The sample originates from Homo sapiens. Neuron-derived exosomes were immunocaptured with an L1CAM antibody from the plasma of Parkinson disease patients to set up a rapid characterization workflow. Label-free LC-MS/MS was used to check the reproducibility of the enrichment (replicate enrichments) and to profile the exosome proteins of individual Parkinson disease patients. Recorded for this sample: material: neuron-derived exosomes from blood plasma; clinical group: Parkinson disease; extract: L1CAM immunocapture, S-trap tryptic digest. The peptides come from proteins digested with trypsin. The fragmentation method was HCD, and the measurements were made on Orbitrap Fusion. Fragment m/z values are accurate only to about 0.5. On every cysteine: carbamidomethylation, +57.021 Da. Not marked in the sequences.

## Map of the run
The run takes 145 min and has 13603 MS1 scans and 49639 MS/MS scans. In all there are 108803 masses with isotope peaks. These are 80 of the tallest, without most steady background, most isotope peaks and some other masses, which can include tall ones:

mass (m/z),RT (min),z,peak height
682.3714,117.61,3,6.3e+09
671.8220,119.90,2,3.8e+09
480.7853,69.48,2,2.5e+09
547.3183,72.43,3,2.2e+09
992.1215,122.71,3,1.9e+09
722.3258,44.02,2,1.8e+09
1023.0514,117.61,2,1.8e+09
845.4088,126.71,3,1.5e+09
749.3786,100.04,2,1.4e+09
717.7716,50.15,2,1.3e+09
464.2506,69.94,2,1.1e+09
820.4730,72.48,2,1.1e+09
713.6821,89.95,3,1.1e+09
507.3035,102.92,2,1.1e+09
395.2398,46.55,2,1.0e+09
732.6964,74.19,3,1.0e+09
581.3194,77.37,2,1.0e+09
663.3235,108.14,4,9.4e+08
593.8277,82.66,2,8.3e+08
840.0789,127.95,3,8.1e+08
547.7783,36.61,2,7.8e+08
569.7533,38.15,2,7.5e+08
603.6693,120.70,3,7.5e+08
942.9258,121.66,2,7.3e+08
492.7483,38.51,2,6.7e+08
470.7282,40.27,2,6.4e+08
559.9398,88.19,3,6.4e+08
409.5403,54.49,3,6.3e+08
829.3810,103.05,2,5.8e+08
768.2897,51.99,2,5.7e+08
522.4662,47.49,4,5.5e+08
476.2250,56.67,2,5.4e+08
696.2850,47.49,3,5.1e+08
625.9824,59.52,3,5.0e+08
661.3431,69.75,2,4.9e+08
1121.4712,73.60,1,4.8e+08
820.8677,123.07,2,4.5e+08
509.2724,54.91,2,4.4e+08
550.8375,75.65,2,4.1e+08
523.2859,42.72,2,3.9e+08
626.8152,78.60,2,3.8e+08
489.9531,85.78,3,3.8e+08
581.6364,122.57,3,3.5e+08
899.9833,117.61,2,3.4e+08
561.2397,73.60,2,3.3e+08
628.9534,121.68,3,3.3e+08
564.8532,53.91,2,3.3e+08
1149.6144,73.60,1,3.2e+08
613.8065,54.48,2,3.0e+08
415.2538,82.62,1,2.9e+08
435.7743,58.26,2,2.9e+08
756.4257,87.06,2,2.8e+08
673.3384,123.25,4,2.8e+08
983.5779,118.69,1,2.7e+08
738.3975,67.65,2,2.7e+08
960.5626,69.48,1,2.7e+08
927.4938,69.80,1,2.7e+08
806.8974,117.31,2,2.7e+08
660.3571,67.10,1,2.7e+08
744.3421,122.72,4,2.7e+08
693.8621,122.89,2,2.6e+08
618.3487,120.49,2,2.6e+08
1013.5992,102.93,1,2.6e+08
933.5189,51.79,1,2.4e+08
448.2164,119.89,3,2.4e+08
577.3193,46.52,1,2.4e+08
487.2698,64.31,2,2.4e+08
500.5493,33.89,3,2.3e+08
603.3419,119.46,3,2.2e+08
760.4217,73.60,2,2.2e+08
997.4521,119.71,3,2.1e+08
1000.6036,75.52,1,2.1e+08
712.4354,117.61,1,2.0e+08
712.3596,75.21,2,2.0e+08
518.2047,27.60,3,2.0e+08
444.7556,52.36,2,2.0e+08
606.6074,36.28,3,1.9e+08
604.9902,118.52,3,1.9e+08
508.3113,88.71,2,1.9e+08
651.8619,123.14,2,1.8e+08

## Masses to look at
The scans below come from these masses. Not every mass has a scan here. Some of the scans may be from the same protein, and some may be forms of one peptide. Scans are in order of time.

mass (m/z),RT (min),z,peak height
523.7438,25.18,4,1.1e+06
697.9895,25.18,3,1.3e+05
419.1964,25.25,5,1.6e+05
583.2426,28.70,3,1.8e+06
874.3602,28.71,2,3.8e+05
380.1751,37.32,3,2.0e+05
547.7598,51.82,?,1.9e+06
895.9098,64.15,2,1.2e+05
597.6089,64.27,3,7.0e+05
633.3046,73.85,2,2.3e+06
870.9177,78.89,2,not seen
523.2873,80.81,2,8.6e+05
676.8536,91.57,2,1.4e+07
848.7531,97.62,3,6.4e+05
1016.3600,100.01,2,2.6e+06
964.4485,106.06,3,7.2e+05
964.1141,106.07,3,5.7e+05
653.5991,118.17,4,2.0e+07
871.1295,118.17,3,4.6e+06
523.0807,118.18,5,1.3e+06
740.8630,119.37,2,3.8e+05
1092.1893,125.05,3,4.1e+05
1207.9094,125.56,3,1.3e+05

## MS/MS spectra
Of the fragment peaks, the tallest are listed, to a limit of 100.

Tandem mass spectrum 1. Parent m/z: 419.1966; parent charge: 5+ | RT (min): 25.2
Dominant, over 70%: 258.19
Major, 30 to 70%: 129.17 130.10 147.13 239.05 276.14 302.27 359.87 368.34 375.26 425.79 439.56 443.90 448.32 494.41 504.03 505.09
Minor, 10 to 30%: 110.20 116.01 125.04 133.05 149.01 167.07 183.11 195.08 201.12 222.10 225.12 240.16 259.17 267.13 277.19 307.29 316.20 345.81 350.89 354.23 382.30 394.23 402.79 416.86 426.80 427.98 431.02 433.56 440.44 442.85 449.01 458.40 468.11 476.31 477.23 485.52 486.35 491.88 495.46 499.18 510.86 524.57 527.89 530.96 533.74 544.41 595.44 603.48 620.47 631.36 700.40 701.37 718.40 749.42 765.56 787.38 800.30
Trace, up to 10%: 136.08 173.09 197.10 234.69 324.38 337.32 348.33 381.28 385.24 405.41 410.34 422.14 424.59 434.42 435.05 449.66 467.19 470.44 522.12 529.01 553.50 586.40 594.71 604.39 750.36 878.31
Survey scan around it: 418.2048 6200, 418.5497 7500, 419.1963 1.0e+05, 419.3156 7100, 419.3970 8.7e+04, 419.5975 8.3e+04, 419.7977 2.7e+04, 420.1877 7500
Annotated peaks: 129.17 (y1-H2O); 147.13 (y1); 359.87 (b6++); 494.41 (y9++); 276.14 (y2); 439.56 (b7++); 504.03 (b8++); 443.90 (y8++); 375.26 (y3); 631.36 (b5); 476.31 (y4); 225.12 (b2); 718.40 (b6); 620.47 (y6); 749.42 (y7); 468.11 (b4); 110.20 (imm(H)); 765.56 (b13++); 553.50 (b9++); 381.28 (b3); 136.08 (imm(Y)); 197.10 (a2); 878.31 (b7)
Peptide call: SHRSYSCQVTHEGSTVEK
Confidence in the match: 99%
Alternatives: n/a
Source protein: Immunoglobulin lambda-1 light chain (P0DOX8) (or a close relative)

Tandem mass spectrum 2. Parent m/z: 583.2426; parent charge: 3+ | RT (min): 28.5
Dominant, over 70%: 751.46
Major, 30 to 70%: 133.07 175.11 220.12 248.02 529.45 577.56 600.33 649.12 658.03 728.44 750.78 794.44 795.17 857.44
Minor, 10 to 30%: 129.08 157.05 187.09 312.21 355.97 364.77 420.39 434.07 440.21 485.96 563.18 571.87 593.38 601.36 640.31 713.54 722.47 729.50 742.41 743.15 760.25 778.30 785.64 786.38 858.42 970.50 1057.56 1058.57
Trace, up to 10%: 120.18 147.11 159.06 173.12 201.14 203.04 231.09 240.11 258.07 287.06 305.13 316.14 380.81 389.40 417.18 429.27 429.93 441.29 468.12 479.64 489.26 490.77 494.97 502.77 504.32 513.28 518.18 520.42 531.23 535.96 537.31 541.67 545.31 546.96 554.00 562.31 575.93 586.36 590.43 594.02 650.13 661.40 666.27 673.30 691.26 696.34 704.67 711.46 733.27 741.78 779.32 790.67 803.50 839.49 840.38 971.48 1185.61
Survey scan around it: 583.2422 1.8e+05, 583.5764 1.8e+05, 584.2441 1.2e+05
Annotated peaks: 577.56 (parent-H2O+++); 750.78 (y12++); 220.12 (a2); 857.44 (y6); 133.07 (a1); 794.44 (y13++); 728.44 (y5); 529.45 (y8++); 658.03 (y10++); 600.33 (y4); 175.11 (y1); 248.02 (b2); 1057.56 (y8); 157.05 (y1-H2O or y2++); 722.47 (y11++); 858.42 (y6 13C); 593.38 (y9++); 485.96 (y7++); 440.21 (y3); 563.18 (b5); 1058.57 (y8 13C); 729.50 (y5 13C); 970.50 (y7); 760.25 (b7-H2O); 434.07 (b4); 312.21 (y2); 601.36 (y4 13C); 778.30 (b7); 364.77 (y5++); 305.13 (b3); 840.38 (y6-NH3); 1185.61 (y9); 429.27 (y6++); 441.29 (y3 13C); 971.48 (y7 13C); 380.81 (b7-H2O++); 287.06 (b3-H2O); 691.26 (b6); 673.30 (b6-H2O)
Peptide call: CSGEEQSLEQCQHR
Confidence in the match: 99%
Alternatives: n/a
Source protein: CD5 antigen-like (CD5L, O43866)

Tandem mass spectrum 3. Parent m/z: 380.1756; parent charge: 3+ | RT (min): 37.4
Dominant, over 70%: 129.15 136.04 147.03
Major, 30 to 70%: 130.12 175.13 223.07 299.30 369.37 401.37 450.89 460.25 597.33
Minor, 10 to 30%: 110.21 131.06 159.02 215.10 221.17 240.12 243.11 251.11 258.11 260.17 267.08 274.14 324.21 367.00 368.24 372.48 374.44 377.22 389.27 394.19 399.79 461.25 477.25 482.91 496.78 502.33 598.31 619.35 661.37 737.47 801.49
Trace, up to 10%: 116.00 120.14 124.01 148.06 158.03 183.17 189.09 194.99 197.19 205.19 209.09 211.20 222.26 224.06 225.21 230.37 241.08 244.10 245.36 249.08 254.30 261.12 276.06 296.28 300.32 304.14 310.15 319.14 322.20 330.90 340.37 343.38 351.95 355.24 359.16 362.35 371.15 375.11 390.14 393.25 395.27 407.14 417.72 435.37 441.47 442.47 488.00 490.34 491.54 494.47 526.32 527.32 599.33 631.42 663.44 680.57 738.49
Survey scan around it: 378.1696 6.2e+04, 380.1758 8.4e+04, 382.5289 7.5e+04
Annotated peaks: 147.03 (a2); 136.04 (imm(Y)); 175.13 (y1); 299.30 (y4++); 460.25 (y3); 597.33 (y4); 401.37 (y6++); 482.91 (y7++ or b8++); 274.14 (y2); 598.31 (y4 13C); 374.44 (parent-H2O+++); 110.21 (imm(H)); 801.49 (y6); 461.25 (y3 13C); 159.02 (imm(W)); 526.32 (y8++); 310.15 (a3)
Peptide call: SSYGM(ox)HWVR
Confidence in the match: 99%
Alternatives: n/a
Source protein: Immunoglobulin heavy variable 3-30-5 (IGHV3-30-5, P0DP03) (or a close relative)

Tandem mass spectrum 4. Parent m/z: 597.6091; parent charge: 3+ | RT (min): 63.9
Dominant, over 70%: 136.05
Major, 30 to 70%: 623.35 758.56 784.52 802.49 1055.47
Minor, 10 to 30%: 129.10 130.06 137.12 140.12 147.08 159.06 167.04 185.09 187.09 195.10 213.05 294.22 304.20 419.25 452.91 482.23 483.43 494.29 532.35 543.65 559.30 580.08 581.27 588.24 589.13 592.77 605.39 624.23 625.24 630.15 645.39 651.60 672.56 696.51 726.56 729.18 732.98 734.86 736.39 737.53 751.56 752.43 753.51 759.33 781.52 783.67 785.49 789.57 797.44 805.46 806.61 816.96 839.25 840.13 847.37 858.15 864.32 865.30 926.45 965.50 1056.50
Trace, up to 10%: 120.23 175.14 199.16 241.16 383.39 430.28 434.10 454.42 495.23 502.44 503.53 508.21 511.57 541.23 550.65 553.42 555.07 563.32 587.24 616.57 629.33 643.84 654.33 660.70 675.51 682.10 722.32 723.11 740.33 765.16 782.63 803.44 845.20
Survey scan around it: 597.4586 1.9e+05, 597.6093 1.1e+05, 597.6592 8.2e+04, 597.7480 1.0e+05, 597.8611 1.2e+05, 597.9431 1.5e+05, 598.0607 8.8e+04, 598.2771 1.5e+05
Annotated peaks: 1055.47 (b10); 623.35 (y5); 129.10 (y1-H2O); 926.45 (b9); 294.22 (y2); 624.23 (y5 13C); 494.29 (y4); 1056.50 (b10 13C); 159.06 (b2); 147.08 (y1); 736.39 (y6); 581.27 (b6); 797.44 (b8); 482.23 (b5); 816.96 (y14++); 563.32 (b6-H2O)
Peptide call: ASGEHVTDEEIESLM(ox)K
Confidence in the match: 99%
Alternatives: n/a
Source protein: Troponin C, skeletal muscle (TNNC2, P02585)

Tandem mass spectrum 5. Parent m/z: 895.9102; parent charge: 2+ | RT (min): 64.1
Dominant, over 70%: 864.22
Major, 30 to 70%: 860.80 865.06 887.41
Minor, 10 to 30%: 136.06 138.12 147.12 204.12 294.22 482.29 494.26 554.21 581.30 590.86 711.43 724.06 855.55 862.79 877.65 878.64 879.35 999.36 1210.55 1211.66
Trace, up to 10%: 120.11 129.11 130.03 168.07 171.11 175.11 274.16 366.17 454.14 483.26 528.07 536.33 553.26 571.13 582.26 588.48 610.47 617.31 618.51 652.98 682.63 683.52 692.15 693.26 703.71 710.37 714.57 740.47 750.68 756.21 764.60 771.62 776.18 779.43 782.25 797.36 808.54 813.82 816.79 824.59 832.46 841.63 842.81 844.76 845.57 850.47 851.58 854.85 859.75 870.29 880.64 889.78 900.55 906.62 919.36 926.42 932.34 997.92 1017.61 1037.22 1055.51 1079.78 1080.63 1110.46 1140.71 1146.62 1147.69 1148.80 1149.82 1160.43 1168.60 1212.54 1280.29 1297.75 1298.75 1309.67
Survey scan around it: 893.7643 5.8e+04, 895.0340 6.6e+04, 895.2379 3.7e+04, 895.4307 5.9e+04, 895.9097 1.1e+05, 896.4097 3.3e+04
The same neutral mass as scan 4, in a different charge state and at about the same time. Shared peaks include scan 4's b5, b6, b8, b9, b10, y1, y2 and y4.
Annotated peaks: 860.80 (y15++); 581.30 (b6); 482.29 (b5); 1210.55 (y10); 1211.66 (y10 13C); 724.06 (y12++); 494.26 (y4); 147.12 (y1); 294.22 (y2); 582.26 (b6 13C); 1168.60 (b11); 1055.51 (b10); 454.14 (a5); 553.26 (a6); 926.42 (b9); 797.36 (b8); 483.26 (b5 13C); 1309.67 (y11); 129.11 (y1-H2O)
Peptide call: ASGEHVTDEEIESLM(ox)K
Confidence in the match: 99%
Alternatives: n/a
Source protein: Troponin C, skeletal muscle (TNNC2, P02585)

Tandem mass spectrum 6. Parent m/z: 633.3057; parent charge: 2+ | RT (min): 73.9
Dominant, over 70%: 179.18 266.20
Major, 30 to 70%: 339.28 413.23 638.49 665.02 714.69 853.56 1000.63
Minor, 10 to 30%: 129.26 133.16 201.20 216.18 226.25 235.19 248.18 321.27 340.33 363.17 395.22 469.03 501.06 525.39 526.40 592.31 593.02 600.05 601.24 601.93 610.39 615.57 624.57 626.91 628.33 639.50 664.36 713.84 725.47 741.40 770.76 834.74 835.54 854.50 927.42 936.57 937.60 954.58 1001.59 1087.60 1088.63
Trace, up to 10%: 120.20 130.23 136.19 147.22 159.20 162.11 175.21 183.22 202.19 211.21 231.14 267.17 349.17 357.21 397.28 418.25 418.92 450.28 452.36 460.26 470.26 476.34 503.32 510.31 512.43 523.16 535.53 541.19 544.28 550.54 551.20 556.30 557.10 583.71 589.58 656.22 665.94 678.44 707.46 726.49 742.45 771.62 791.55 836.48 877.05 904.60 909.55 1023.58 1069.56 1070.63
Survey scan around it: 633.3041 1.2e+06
Annotated peaks: 266.20 (y2); 179.18 (y1); 339.28 (b3); 638.49 (b5); 1000.63 (b8); 853.56 (b7); 413.23 (y3); 525.39 (b4); 1087.60 (b9); 624.57 (parent-H2O++); 1001.59 (b8 13C); 854.50 (b7 13C); 725.47 (b6); 628.33 (y5); 248.18 (y2-H2O); 226.25 (b2); 395.22 (y3-H2O); 639.50 (b5 13C); 835.54 (b7-H2O); 1088.63 (b9 13C); 927.42 (y7); 321.27 (b3-H2O); 741.40 (y6); 526.40 (b4 13C); 726.49 (b6 13C); 523.16 (y4-H2O); 541.19 (y4); 1070.63 (b9-NH3); 159.20 (imm(W)); 707.46 (b6-H2O); 742.45 (y6 13C); 1069.56 (b9-H2O)
Peptide call: KPIWLSQM(ox)SC
Confidence in the match: 99%
Alternatives: n/a
Source protein: CD5 antigen-like (CD5L, O43866)

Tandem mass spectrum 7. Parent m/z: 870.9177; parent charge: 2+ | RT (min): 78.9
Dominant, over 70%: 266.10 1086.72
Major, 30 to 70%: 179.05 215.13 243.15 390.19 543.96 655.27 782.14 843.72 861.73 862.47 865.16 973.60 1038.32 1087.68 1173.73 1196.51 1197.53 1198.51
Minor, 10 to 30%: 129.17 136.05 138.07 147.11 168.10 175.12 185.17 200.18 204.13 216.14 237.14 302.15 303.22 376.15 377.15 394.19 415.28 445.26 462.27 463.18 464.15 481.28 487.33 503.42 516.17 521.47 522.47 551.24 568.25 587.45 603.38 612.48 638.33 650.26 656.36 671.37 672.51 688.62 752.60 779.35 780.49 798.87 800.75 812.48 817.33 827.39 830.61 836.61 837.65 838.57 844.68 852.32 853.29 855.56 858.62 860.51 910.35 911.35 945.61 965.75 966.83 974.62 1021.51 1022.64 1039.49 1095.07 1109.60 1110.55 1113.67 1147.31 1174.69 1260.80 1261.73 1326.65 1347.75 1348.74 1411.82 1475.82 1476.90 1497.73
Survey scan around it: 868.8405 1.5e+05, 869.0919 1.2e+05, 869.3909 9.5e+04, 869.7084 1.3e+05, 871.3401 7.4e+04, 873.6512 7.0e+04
Annotated peaks: 1086.72 (b10); 266.10 (y2); 861.73 (parent-H2O++); 1087.68 (b10 13C); 782.14 (b15++); 973.60 (b9); 543.96 (b10++); 1173.73 (b11); 655.27 (y6); 179.05 (y1); 1475.82 (b14); 1260.80 (b12); 445.26 (b4-NH3); 974.62 (b9 13C); 1347.75 (b13); 1476.90 (b14 13C); 568.25 (y5); 1174.69 (b11 13C); 1348.74 (b13 13C); 481.28 (y4); 376.15 (y3-H2O); 672.51 (b6); 860.51 (b8); 394.19 (y3); 551.24 (y5-NH3); 463.18 (y4-H2O); 945.61 (a9); 462.27 (b4)
Peptide call: GM(ox)TRPLSTLISSSQSC
Confidence in the match: 98%
Alternatives: n/a
Source protein: Apolipoprotein B-100 (APOB, P04114)

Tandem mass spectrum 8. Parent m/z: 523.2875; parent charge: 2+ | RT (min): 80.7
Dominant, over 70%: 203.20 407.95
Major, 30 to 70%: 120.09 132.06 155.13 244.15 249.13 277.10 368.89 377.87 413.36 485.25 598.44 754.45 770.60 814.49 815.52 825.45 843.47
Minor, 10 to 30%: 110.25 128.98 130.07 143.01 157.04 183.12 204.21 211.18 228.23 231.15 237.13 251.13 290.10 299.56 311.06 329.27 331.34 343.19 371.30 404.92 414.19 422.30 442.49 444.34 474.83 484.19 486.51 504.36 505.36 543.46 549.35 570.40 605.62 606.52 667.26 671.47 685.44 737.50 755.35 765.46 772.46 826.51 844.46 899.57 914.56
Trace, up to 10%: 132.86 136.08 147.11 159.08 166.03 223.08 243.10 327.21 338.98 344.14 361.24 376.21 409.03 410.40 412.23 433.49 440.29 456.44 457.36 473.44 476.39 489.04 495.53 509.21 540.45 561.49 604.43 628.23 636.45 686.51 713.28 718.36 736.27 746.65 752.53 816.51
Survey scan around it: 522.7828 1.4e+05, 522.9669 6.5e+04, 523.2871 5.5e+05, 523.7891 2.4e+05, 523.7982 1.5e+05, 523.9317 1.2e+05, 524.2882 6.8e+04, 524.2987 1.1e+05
Annotated peaks: 203.20 (y2); 754.45 (b7-H2O); 485.25 (b4); 132.06 (y1); 598.44 (b5); 843.47 (b8); 825.45 (b8-H2O); 755.35 (b7-H2O 13C); 772.46 (b7); 914.56 (b9); 685.44 (b6); 844.46 (b8 13C); 251.13 (b2); 826.51 (b8-H2O 13C); 457.36 (a4); 686.51 (b6 13C); 561.49 (y6); 223.08 (a2); 136.08 (imm(Y)); 361.24 (y4)
Peptide call: HIYAISSAAL
Confidence in the match: 99%
Alternatives: n/a
Source protein: Apolipoprotein B-100 (APOB, P04114)

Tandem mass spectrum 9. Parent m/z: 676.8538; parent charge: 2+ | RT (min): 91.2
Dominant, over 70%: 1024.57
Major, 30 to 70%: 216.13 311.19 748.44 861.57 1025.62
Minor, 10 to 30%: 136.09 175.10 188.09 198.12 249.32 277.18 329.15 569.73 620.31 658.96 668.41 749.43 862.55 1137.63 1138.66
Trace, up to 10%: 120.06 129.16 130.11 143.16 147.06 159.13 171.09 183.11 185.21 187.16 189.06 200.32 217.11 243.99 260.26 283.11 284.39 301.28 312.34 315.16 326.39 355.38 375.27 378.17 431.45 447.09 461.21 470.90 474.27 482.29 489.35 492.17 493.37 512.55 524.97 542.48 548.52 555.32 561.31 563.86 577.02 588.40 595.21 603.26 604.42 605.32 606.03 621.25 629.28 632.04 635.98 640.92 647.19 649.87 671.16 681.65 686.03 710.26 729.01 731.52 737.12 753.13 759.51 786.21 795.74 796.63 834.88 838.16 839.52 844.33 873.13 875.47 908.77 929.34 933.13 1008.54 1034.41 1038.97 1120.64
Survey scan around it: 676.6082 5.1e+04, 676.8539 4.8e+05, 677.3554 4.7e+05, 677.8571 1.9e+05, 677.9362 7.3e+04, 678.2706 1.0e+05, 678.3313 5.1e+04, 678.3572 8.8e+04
Annotated peaks: 1024.57 (y8); 861.57 (y7); 1025.62 (y8 13C); 748.44 (y6); 216.13 (b2); 329.15 (b3); 620.31 (y5); 862.55 (y7 13C); 136.09 (imm(Y)); 1137.63 (y9); 188.09 (a2); 198.12 (b2-H2O); 749.43 (y6 13C); 569.73 (y9++); 175.10 (y1); 489.35 (y4); 605.32 (b5); 621.25 (y5 13C); 301.28 (a3); 1120.64 (y9-NH3); 588.40 (b5-NH3); 474.27 (b4-H2O); 375.27 (y3)
Peptide call: NTLYLQMNSLR
Confidence in the match: 99%
Alternatives: n/a
Source protein: Immunoglobulin heavy variable 3-30-5 (IGHV3-30-5, P0DP03) (or a close relative)

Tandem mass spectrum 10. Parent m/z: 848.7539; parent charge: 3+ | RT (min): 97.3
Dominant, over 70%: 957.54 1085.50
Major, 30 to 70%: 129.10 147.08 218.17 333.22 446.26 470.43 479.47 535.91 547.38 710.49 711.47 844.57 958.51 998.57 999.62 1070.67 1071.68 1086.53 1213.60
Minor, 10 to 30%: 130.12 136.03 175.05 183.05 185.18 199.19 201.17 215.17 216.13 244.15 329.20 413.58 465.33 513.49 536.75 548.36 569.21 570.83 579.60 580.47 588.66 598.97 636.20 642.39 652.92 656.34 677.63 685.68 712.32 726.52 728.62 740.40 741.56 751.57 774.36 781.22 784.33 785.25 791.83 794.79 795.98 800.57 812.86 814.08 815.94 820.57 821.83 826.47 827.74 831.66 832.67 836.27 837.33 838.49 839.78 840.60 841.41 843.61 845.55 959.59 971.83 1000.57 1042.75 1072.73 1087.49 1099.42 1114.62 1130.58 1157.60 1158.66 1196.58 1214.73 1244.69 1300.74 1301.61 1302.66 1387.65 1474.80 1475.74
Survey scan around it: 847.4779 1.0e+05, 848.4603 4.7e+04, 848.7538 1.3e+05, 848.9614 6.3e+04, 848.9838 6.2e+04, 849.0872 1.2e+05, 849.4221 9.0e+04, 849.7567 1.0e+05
Annotated peaks: 957.54 (b9); 1085.50 (y9); 1070.67 (b10); 479.47 (b9++); 958.51 (b9 13C); 998.57 (y8); 1071.68 (b10 13C); 333.22 (y3); 1086.53 (y9 13C); 844.57 (b8); 710.49 (y6); 547.38 (y5); 446.26 (y4 or b4); 218.17 (y2); 1213.60 (y10); 147.08 (y1); 535.91 (b10++); 129.10 (y1-H2O); 579.60 (b11++); 1214.73 (y10 13C); 838.49 (y7); 136.03 (imm(Y)); 845.55 (b8 13C); 1475.74 (y13 13C); 1157.60 (b11); 1300.74 (y11); 1474.80 (y13); 1196.58 (y10-NH3); 201.17 (y2-NH3); 826.47 (b8-H2O); 1244.69 (b12); 656.34 (b6); 1158.66 (b11 13C); 548.36 (y5 13C); 1387.65 (y12); 1301.61 (y11 13C)
Peptide call: GMTRPLSTLISSSQSCQYTLDAK
Confidence in the match: 99%
Alternatives: n/a
Source protein: Apolipoprotein B-100 (APOB, P04114)

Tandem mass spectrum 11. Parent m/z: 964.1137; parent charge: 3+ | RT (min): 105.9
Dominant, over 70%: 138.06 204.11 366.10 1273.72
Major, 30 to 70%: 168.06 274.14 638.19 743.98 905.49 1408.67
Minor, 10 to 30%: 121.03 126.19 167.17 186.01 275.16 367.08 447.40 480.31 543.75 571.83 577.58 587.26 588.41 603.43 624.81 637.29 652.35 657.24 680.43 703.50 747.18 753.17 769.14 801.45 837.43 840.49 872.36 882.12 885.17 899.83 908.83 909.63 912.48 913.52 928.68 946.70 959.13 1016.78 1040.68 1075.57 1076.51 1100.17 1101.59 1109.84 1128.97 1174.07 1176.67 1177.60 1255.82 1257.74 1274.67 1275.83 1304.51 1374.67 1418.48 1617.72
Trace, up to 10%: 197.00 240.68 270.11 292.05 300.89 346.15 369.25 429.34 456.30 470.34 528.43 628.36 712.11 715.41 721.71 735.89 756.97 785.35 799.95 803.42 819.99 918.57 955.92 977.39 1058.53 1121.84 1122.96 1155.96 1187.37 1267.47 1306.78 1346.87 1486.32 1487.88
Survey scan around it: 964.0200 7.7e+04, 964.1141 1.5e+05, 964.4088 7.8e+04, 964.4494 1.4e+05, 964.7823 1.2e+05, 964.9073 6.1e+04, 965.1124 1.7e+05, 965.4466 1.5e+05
Annotated peaks: 1273.72 (y12); 743.98 (b15-H2O++); 905.49 (y8); 1274.67 (y12 13C); 637.29 (y12++); 747.18 (y6); 753.17 (b15++); 480.31 (b10++); 1176.67 (y11); 1075.57 (y10); 1304.51 (b13); 1617.72 (b16); 1058.53 (b11 or y10-NH3); 346.15 (b3)
Peptide call: EESSSGSSHAVMDISLPTGISANEEDLK
Confidence in the match: 90%
Alternatives: n/a
Source protein: Complement C5 (C5, P01031)

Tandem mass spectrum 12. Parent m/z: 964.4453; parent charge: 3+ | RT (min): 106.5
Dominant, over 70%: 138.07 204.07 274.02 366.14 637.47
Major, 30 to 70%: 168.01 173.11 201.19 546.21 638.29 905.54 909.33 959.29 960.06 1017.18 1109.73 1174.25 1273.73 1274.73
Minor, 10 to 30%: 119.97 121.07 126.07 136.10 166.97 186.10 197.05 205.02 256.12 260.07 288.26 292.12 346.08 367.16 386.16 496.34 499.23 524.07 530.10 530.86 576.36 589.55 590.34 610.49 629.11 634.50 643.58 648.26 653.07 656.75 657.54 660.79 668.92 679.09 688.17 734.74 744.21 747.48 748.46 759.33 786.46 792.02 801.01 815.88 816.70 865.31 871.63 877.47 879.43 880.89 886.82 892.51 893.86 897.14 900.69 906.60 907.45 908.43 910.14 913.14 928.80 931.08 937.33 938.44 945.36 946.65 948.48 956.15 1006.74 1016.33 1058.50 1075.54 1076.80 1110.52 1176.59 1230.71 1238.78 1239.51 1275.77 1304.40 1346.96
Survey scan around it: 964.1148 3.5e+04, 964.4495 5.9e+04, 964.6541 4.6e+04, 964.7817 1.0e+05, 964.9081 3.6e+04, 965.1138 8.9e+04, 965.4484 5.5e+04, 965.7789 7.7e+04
Annotated peaks: 637.47 (y12++); 1273.73 (y12); 959.29 (b10); 1274.73 (y12 13C); 905.54 (y8); 1075.54 (y10); 653.07 (b13++); 1058.50 (b11); 906.60 (y8 13C); 346.08 (b3); 1304.40 (b13); 937.33 (b19++); 747.48 (y6); 1176.59 (y11); 260.07 (y2)
Peptide call: EESSSGSSHAVMDISLPTGISANEEDLK picked at isotope +1
Confidence in the match: 40%
Alternatives: anything else [60%]
Source protein: Complement C5 (C5, P01031), if the peptide is right

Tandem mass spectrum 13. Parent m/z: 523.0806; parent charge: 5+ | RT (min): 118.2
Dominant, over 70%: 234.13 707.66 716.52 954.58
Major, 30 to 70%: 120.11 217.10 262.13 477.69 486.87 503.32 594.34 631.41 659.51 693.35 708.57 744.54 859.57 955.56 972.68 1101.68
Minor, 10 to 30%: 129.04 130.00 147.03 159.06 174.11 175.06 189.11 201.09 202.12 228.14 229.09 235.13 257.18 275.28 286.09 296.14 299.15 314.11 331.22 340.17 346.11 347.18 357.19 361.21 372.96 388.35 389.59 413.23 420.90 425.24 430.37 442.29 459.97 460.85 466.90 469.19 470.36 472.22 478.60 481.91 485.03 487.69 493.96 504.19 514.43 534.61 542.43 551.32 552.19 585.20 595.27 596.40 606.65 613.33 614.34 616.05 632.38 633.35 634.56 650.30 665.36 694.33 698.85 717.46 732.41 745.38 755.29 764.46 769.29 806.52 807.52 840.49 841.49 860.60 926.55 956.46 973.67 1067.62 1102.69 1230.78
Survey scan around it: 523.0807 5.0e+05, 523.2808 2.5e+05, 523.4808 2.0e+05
Annotated peaks: 954.58 (b9); 234.13 (a2); 716.52 (y12++); 859.57 (y7); 659.51 (y11++); 955.56 (b9 13C); 262.13 (b2); 972.68 (y8); 1101.68 (y9); 503.32 (y4); 744.54 (y6); 120.11 (imm(F)); 631.41 (y5); 486.87 (y8++); 616.05 (y10++); 860.60 (y7 13C); 372.96 (y6++); 840.49 (b8); 973.67 (y8 13C); 147.03 (y1); 361.21 (b3); 1067.62 (b10); 745.38 (y6 13C); 1102.69 (y9 13C); 420.90 (b8++); 275.28 (y2); 632.38 (y5 13C); 504.19 (y4 13C); 388.35 (y3); 1230.78 (y10)
Peptide call: NFVASHIANILNSEELDIQDLKK
Confidence in the match: 99%
Alternatives: n/a
Source protein: Apolipoprotein B-100 (APOB, P04114)

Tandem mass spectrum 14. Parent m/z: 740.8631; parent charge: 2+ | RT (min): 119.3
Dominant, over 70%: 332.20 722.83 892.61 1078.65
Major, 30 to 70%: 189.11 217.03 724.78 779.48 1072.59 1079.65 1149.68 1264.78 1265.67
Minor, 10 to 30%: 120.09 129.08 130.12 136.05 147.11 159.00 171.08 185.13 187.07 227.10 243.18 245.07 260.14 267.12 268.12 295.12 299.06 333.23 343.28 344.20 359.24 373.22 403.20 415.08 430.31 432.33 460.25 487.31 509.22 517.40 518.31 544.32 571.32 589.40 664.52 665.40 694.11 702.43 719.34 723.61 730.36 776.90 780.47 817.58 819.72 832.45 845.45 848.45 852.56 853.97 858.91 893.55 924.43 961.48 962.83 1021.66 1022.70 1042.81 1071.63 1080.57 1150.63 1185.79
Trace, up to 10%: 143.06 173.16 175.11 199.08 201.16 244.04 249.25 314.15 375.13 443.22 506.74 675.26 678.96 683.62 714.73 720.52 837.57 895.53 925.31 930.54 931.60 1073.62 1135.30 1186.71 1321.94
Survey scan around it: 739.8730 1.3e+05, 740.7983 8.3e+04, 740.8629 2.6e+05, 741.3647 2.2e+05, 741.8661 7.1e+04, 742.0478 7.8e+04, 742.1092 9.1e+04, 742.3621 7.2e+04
Annotated peaks: 332.20 (b3); 892.61 (y8); 1078.65 (y10); 779.48 (y7); 1079.65 (y10 13C); 1149.68 (y11); 664.52 (y6); 120.09 (imm(F)); 1021.66 (y9); 403.20 (b4); 893.55 (y8 13C); 1150.63 (y11 13C); 517.40 (y5); 147.11 (y1); 589.40 (b6); 780.47 (y7 13C); 373.22 (y3); 702.43 (b7); 430.31 (y4); 260.14 (y2); 460.25 (b5); 665.40 (y6 13C); 571.32 (b6-H2O); 432.33 (a5); 375.13 (a4); 683.62 (y13++); 314.15 (b3-H2O)
Peptide call: (fo)-SDTAGELDFSGLLK
Confidence in the match: 55%
Alternatives: SDT(fo)AGELDFSGLLK [20%]; S(fo)DTAGELDFSGLLK [15%]; anything else [10%]
Source protein: Myosin-binding protein C, fast-type (MYBPC2, Q14324)

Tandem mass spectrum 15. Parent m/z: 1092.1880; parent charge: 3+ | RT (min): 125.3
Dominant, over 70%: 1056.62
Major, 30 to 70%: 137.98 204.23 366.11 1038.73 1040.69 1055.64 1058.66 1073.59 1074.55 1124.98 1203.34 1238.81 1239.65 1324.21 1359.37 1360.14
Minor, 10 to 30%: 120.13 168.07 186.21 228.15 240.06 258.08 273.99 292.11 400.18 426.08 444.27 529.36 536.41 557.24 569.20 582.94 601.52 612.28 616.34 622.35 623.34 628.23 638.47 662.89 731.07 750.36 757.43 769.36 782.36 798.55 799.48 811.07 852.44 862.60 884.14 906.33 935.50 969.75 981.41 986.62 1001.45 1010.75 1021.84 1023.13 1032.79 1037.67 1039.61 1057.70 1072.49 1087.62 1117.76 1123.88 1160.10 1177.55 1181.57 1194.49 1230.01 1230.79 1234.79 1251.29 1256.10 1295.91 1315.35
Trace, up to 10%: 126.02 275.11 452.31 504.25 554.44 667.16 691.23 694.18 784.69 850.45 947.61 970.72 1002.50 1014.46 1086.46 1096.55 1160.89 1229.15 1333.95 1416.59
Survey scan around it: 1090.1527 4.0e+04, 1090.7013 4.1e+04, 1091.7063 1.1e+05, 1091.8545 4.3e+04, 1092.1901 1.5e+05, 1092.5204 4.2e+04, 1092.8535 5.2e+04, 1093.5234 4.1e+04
Annotated peaks: 1203.34 (y21++); 1238.81 (y22++); 1359.37 (y25++); 1058.66 (y18-H2O++); 444.27 (b4); 769.36 (y6); 228.15 (b2); 557.24 (b5); 120.13 (imm(F)); 622.35 (y5); 906.33 (y7); 628.23 (b6); 852.44 (b9-NH3); 798.55 (b8)
Peptide call: LNTDIAGLASAIDMSTNYNSDSLHFSNVFR picked at isotope +1
Confidence in the match: 55%
Alternatives: LNTDIAGLASAIDMSTN(deam)YNSDSLHFSNVFR [15%]; LNTDIAGLASAIDMSTNYN(deam)SDSLHFSNVFR [10%]; anything else [20%]
Source protein: Apolipoprotein B-100 (APOB, P04114), if the peptide is right

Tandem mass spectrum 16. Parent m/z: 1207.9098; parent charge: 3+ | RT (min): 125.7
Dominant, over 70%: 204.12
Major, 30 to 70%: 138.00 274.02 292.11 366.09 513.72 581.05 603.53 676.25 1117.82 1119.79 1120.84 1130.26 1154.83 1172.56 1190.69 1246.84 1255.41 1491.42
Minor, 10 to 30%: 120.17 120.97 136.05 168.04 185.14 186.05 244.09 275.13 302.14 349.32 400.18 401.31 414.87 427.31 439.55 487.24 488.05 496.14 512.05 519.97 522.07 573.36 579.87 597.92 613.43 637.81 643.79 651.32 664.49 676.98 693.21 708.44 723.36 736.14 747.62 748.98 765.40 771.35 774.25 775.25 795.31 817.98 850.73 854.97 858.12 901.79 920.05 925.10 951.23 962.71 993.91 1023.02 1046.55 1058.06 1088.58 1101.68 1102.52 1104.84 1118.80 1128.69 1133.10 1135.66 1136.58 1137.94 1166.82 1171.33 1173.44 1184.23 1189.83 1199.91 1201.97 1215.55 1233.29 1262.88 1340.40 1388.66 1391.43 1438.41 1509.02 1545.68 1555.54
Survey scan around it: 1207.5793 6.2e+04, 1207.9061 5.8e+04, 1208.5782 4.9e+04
Annotated peaks: -
Peptide call: none found

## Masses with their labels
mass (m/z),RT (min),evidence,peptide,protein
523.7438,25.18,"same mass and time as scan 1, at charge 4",SHRSYSCQVTHEGSTVEK,Immunoglobulin lambda-1 light chain (P0DOX8) (or a close relative)
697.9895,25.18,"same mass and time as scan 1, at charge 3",SHRSYSCQVTHEGSTVEK,Immunoglobulin lambda-1 light chain (P0DOX8) (or a close relative)
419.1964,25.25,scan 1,SHRSYSCQVTHEGSTVEK,Immunoglobulin lambda-1 light chain (P0DOX8) (or a close relative)
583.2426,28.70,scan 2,CSGEEQSLEQCQHR,CD5L
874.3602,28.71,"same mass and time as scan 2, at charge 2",CSGEEQSLEQCQHR,CD5L
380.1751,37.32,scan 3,SSYGM(ox)HWVR,IGHV3-30-5 (or a close relative)
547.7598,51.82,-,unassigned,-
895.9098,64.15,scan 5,ASGEHVTDEEIESLM(ox)K,TNNC2
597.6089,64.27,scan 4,ASGEHVTDEEIESLM(ox)K,TNNC2
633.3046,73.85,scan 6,KPIWLSQM(ox)SC,CD5L
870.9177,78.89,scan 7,GM(ox)TRPLSTLISSSQSC,APOB
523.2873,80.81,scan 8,HIYAISSAAL,APOB
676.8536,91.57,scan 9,NTLYLQMNSLR,IGHV3-30-5 (or a close relative)
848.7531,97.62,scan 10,GMTRPLSTLISSSQSCQYTLDAK,APOB
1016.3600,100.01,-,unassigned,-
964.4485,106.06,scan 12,EESSSGSSHAVMDISLPTGISANEEDLK picked at isotope +1 (only a guess),"C5, if the peptide is right"
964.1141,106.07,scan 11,EESSSGSSHAVMDISLPTGISANEEDLK,C5
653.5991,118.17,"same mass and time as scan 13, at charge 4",NFVASHIANILNSEELDIQDLKK,APOB
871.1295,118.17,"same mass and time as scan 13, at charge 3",NFVASHIANILNSEELDIQDLKK,APOB
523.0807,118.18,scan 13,NFVASHIANILNSEELDIQDLKK,APOB
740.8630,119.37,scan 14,(fo)-SDTAGELDFSGLLK (site uncertain),MYBPC2
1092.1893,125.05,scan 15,LNTDIAGLASAIDMSTNYNSDSLHFSNVFR picked at isotope +1 (uncertain),"APOB, if the peptide is right"
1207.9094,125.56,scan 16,unassigned,-

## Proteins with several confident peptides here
- Scans 2 and 6: 2 peptides of CD5 antigen-like (CD5L, O43866). These scans cover residues 199-208 and 315-328 of its 347 residues.
- Scans 3 and 9: 2 peptides of Immunoglobulin heavy variable 3-30-5 (IGHV3-30-5, P0DP03). These scans cover residues 49-57 and 96-106 of its 117 residues. Each could also come from a close relative.
- Scans 7, 8, 10 and 13: 4 peptides of Apolipoprotein B-100 (APOB, P04114). These scans cover residues 230-252, 591-613 and 1838-1847 of its 4563 residues. Scan 15 may belong here too.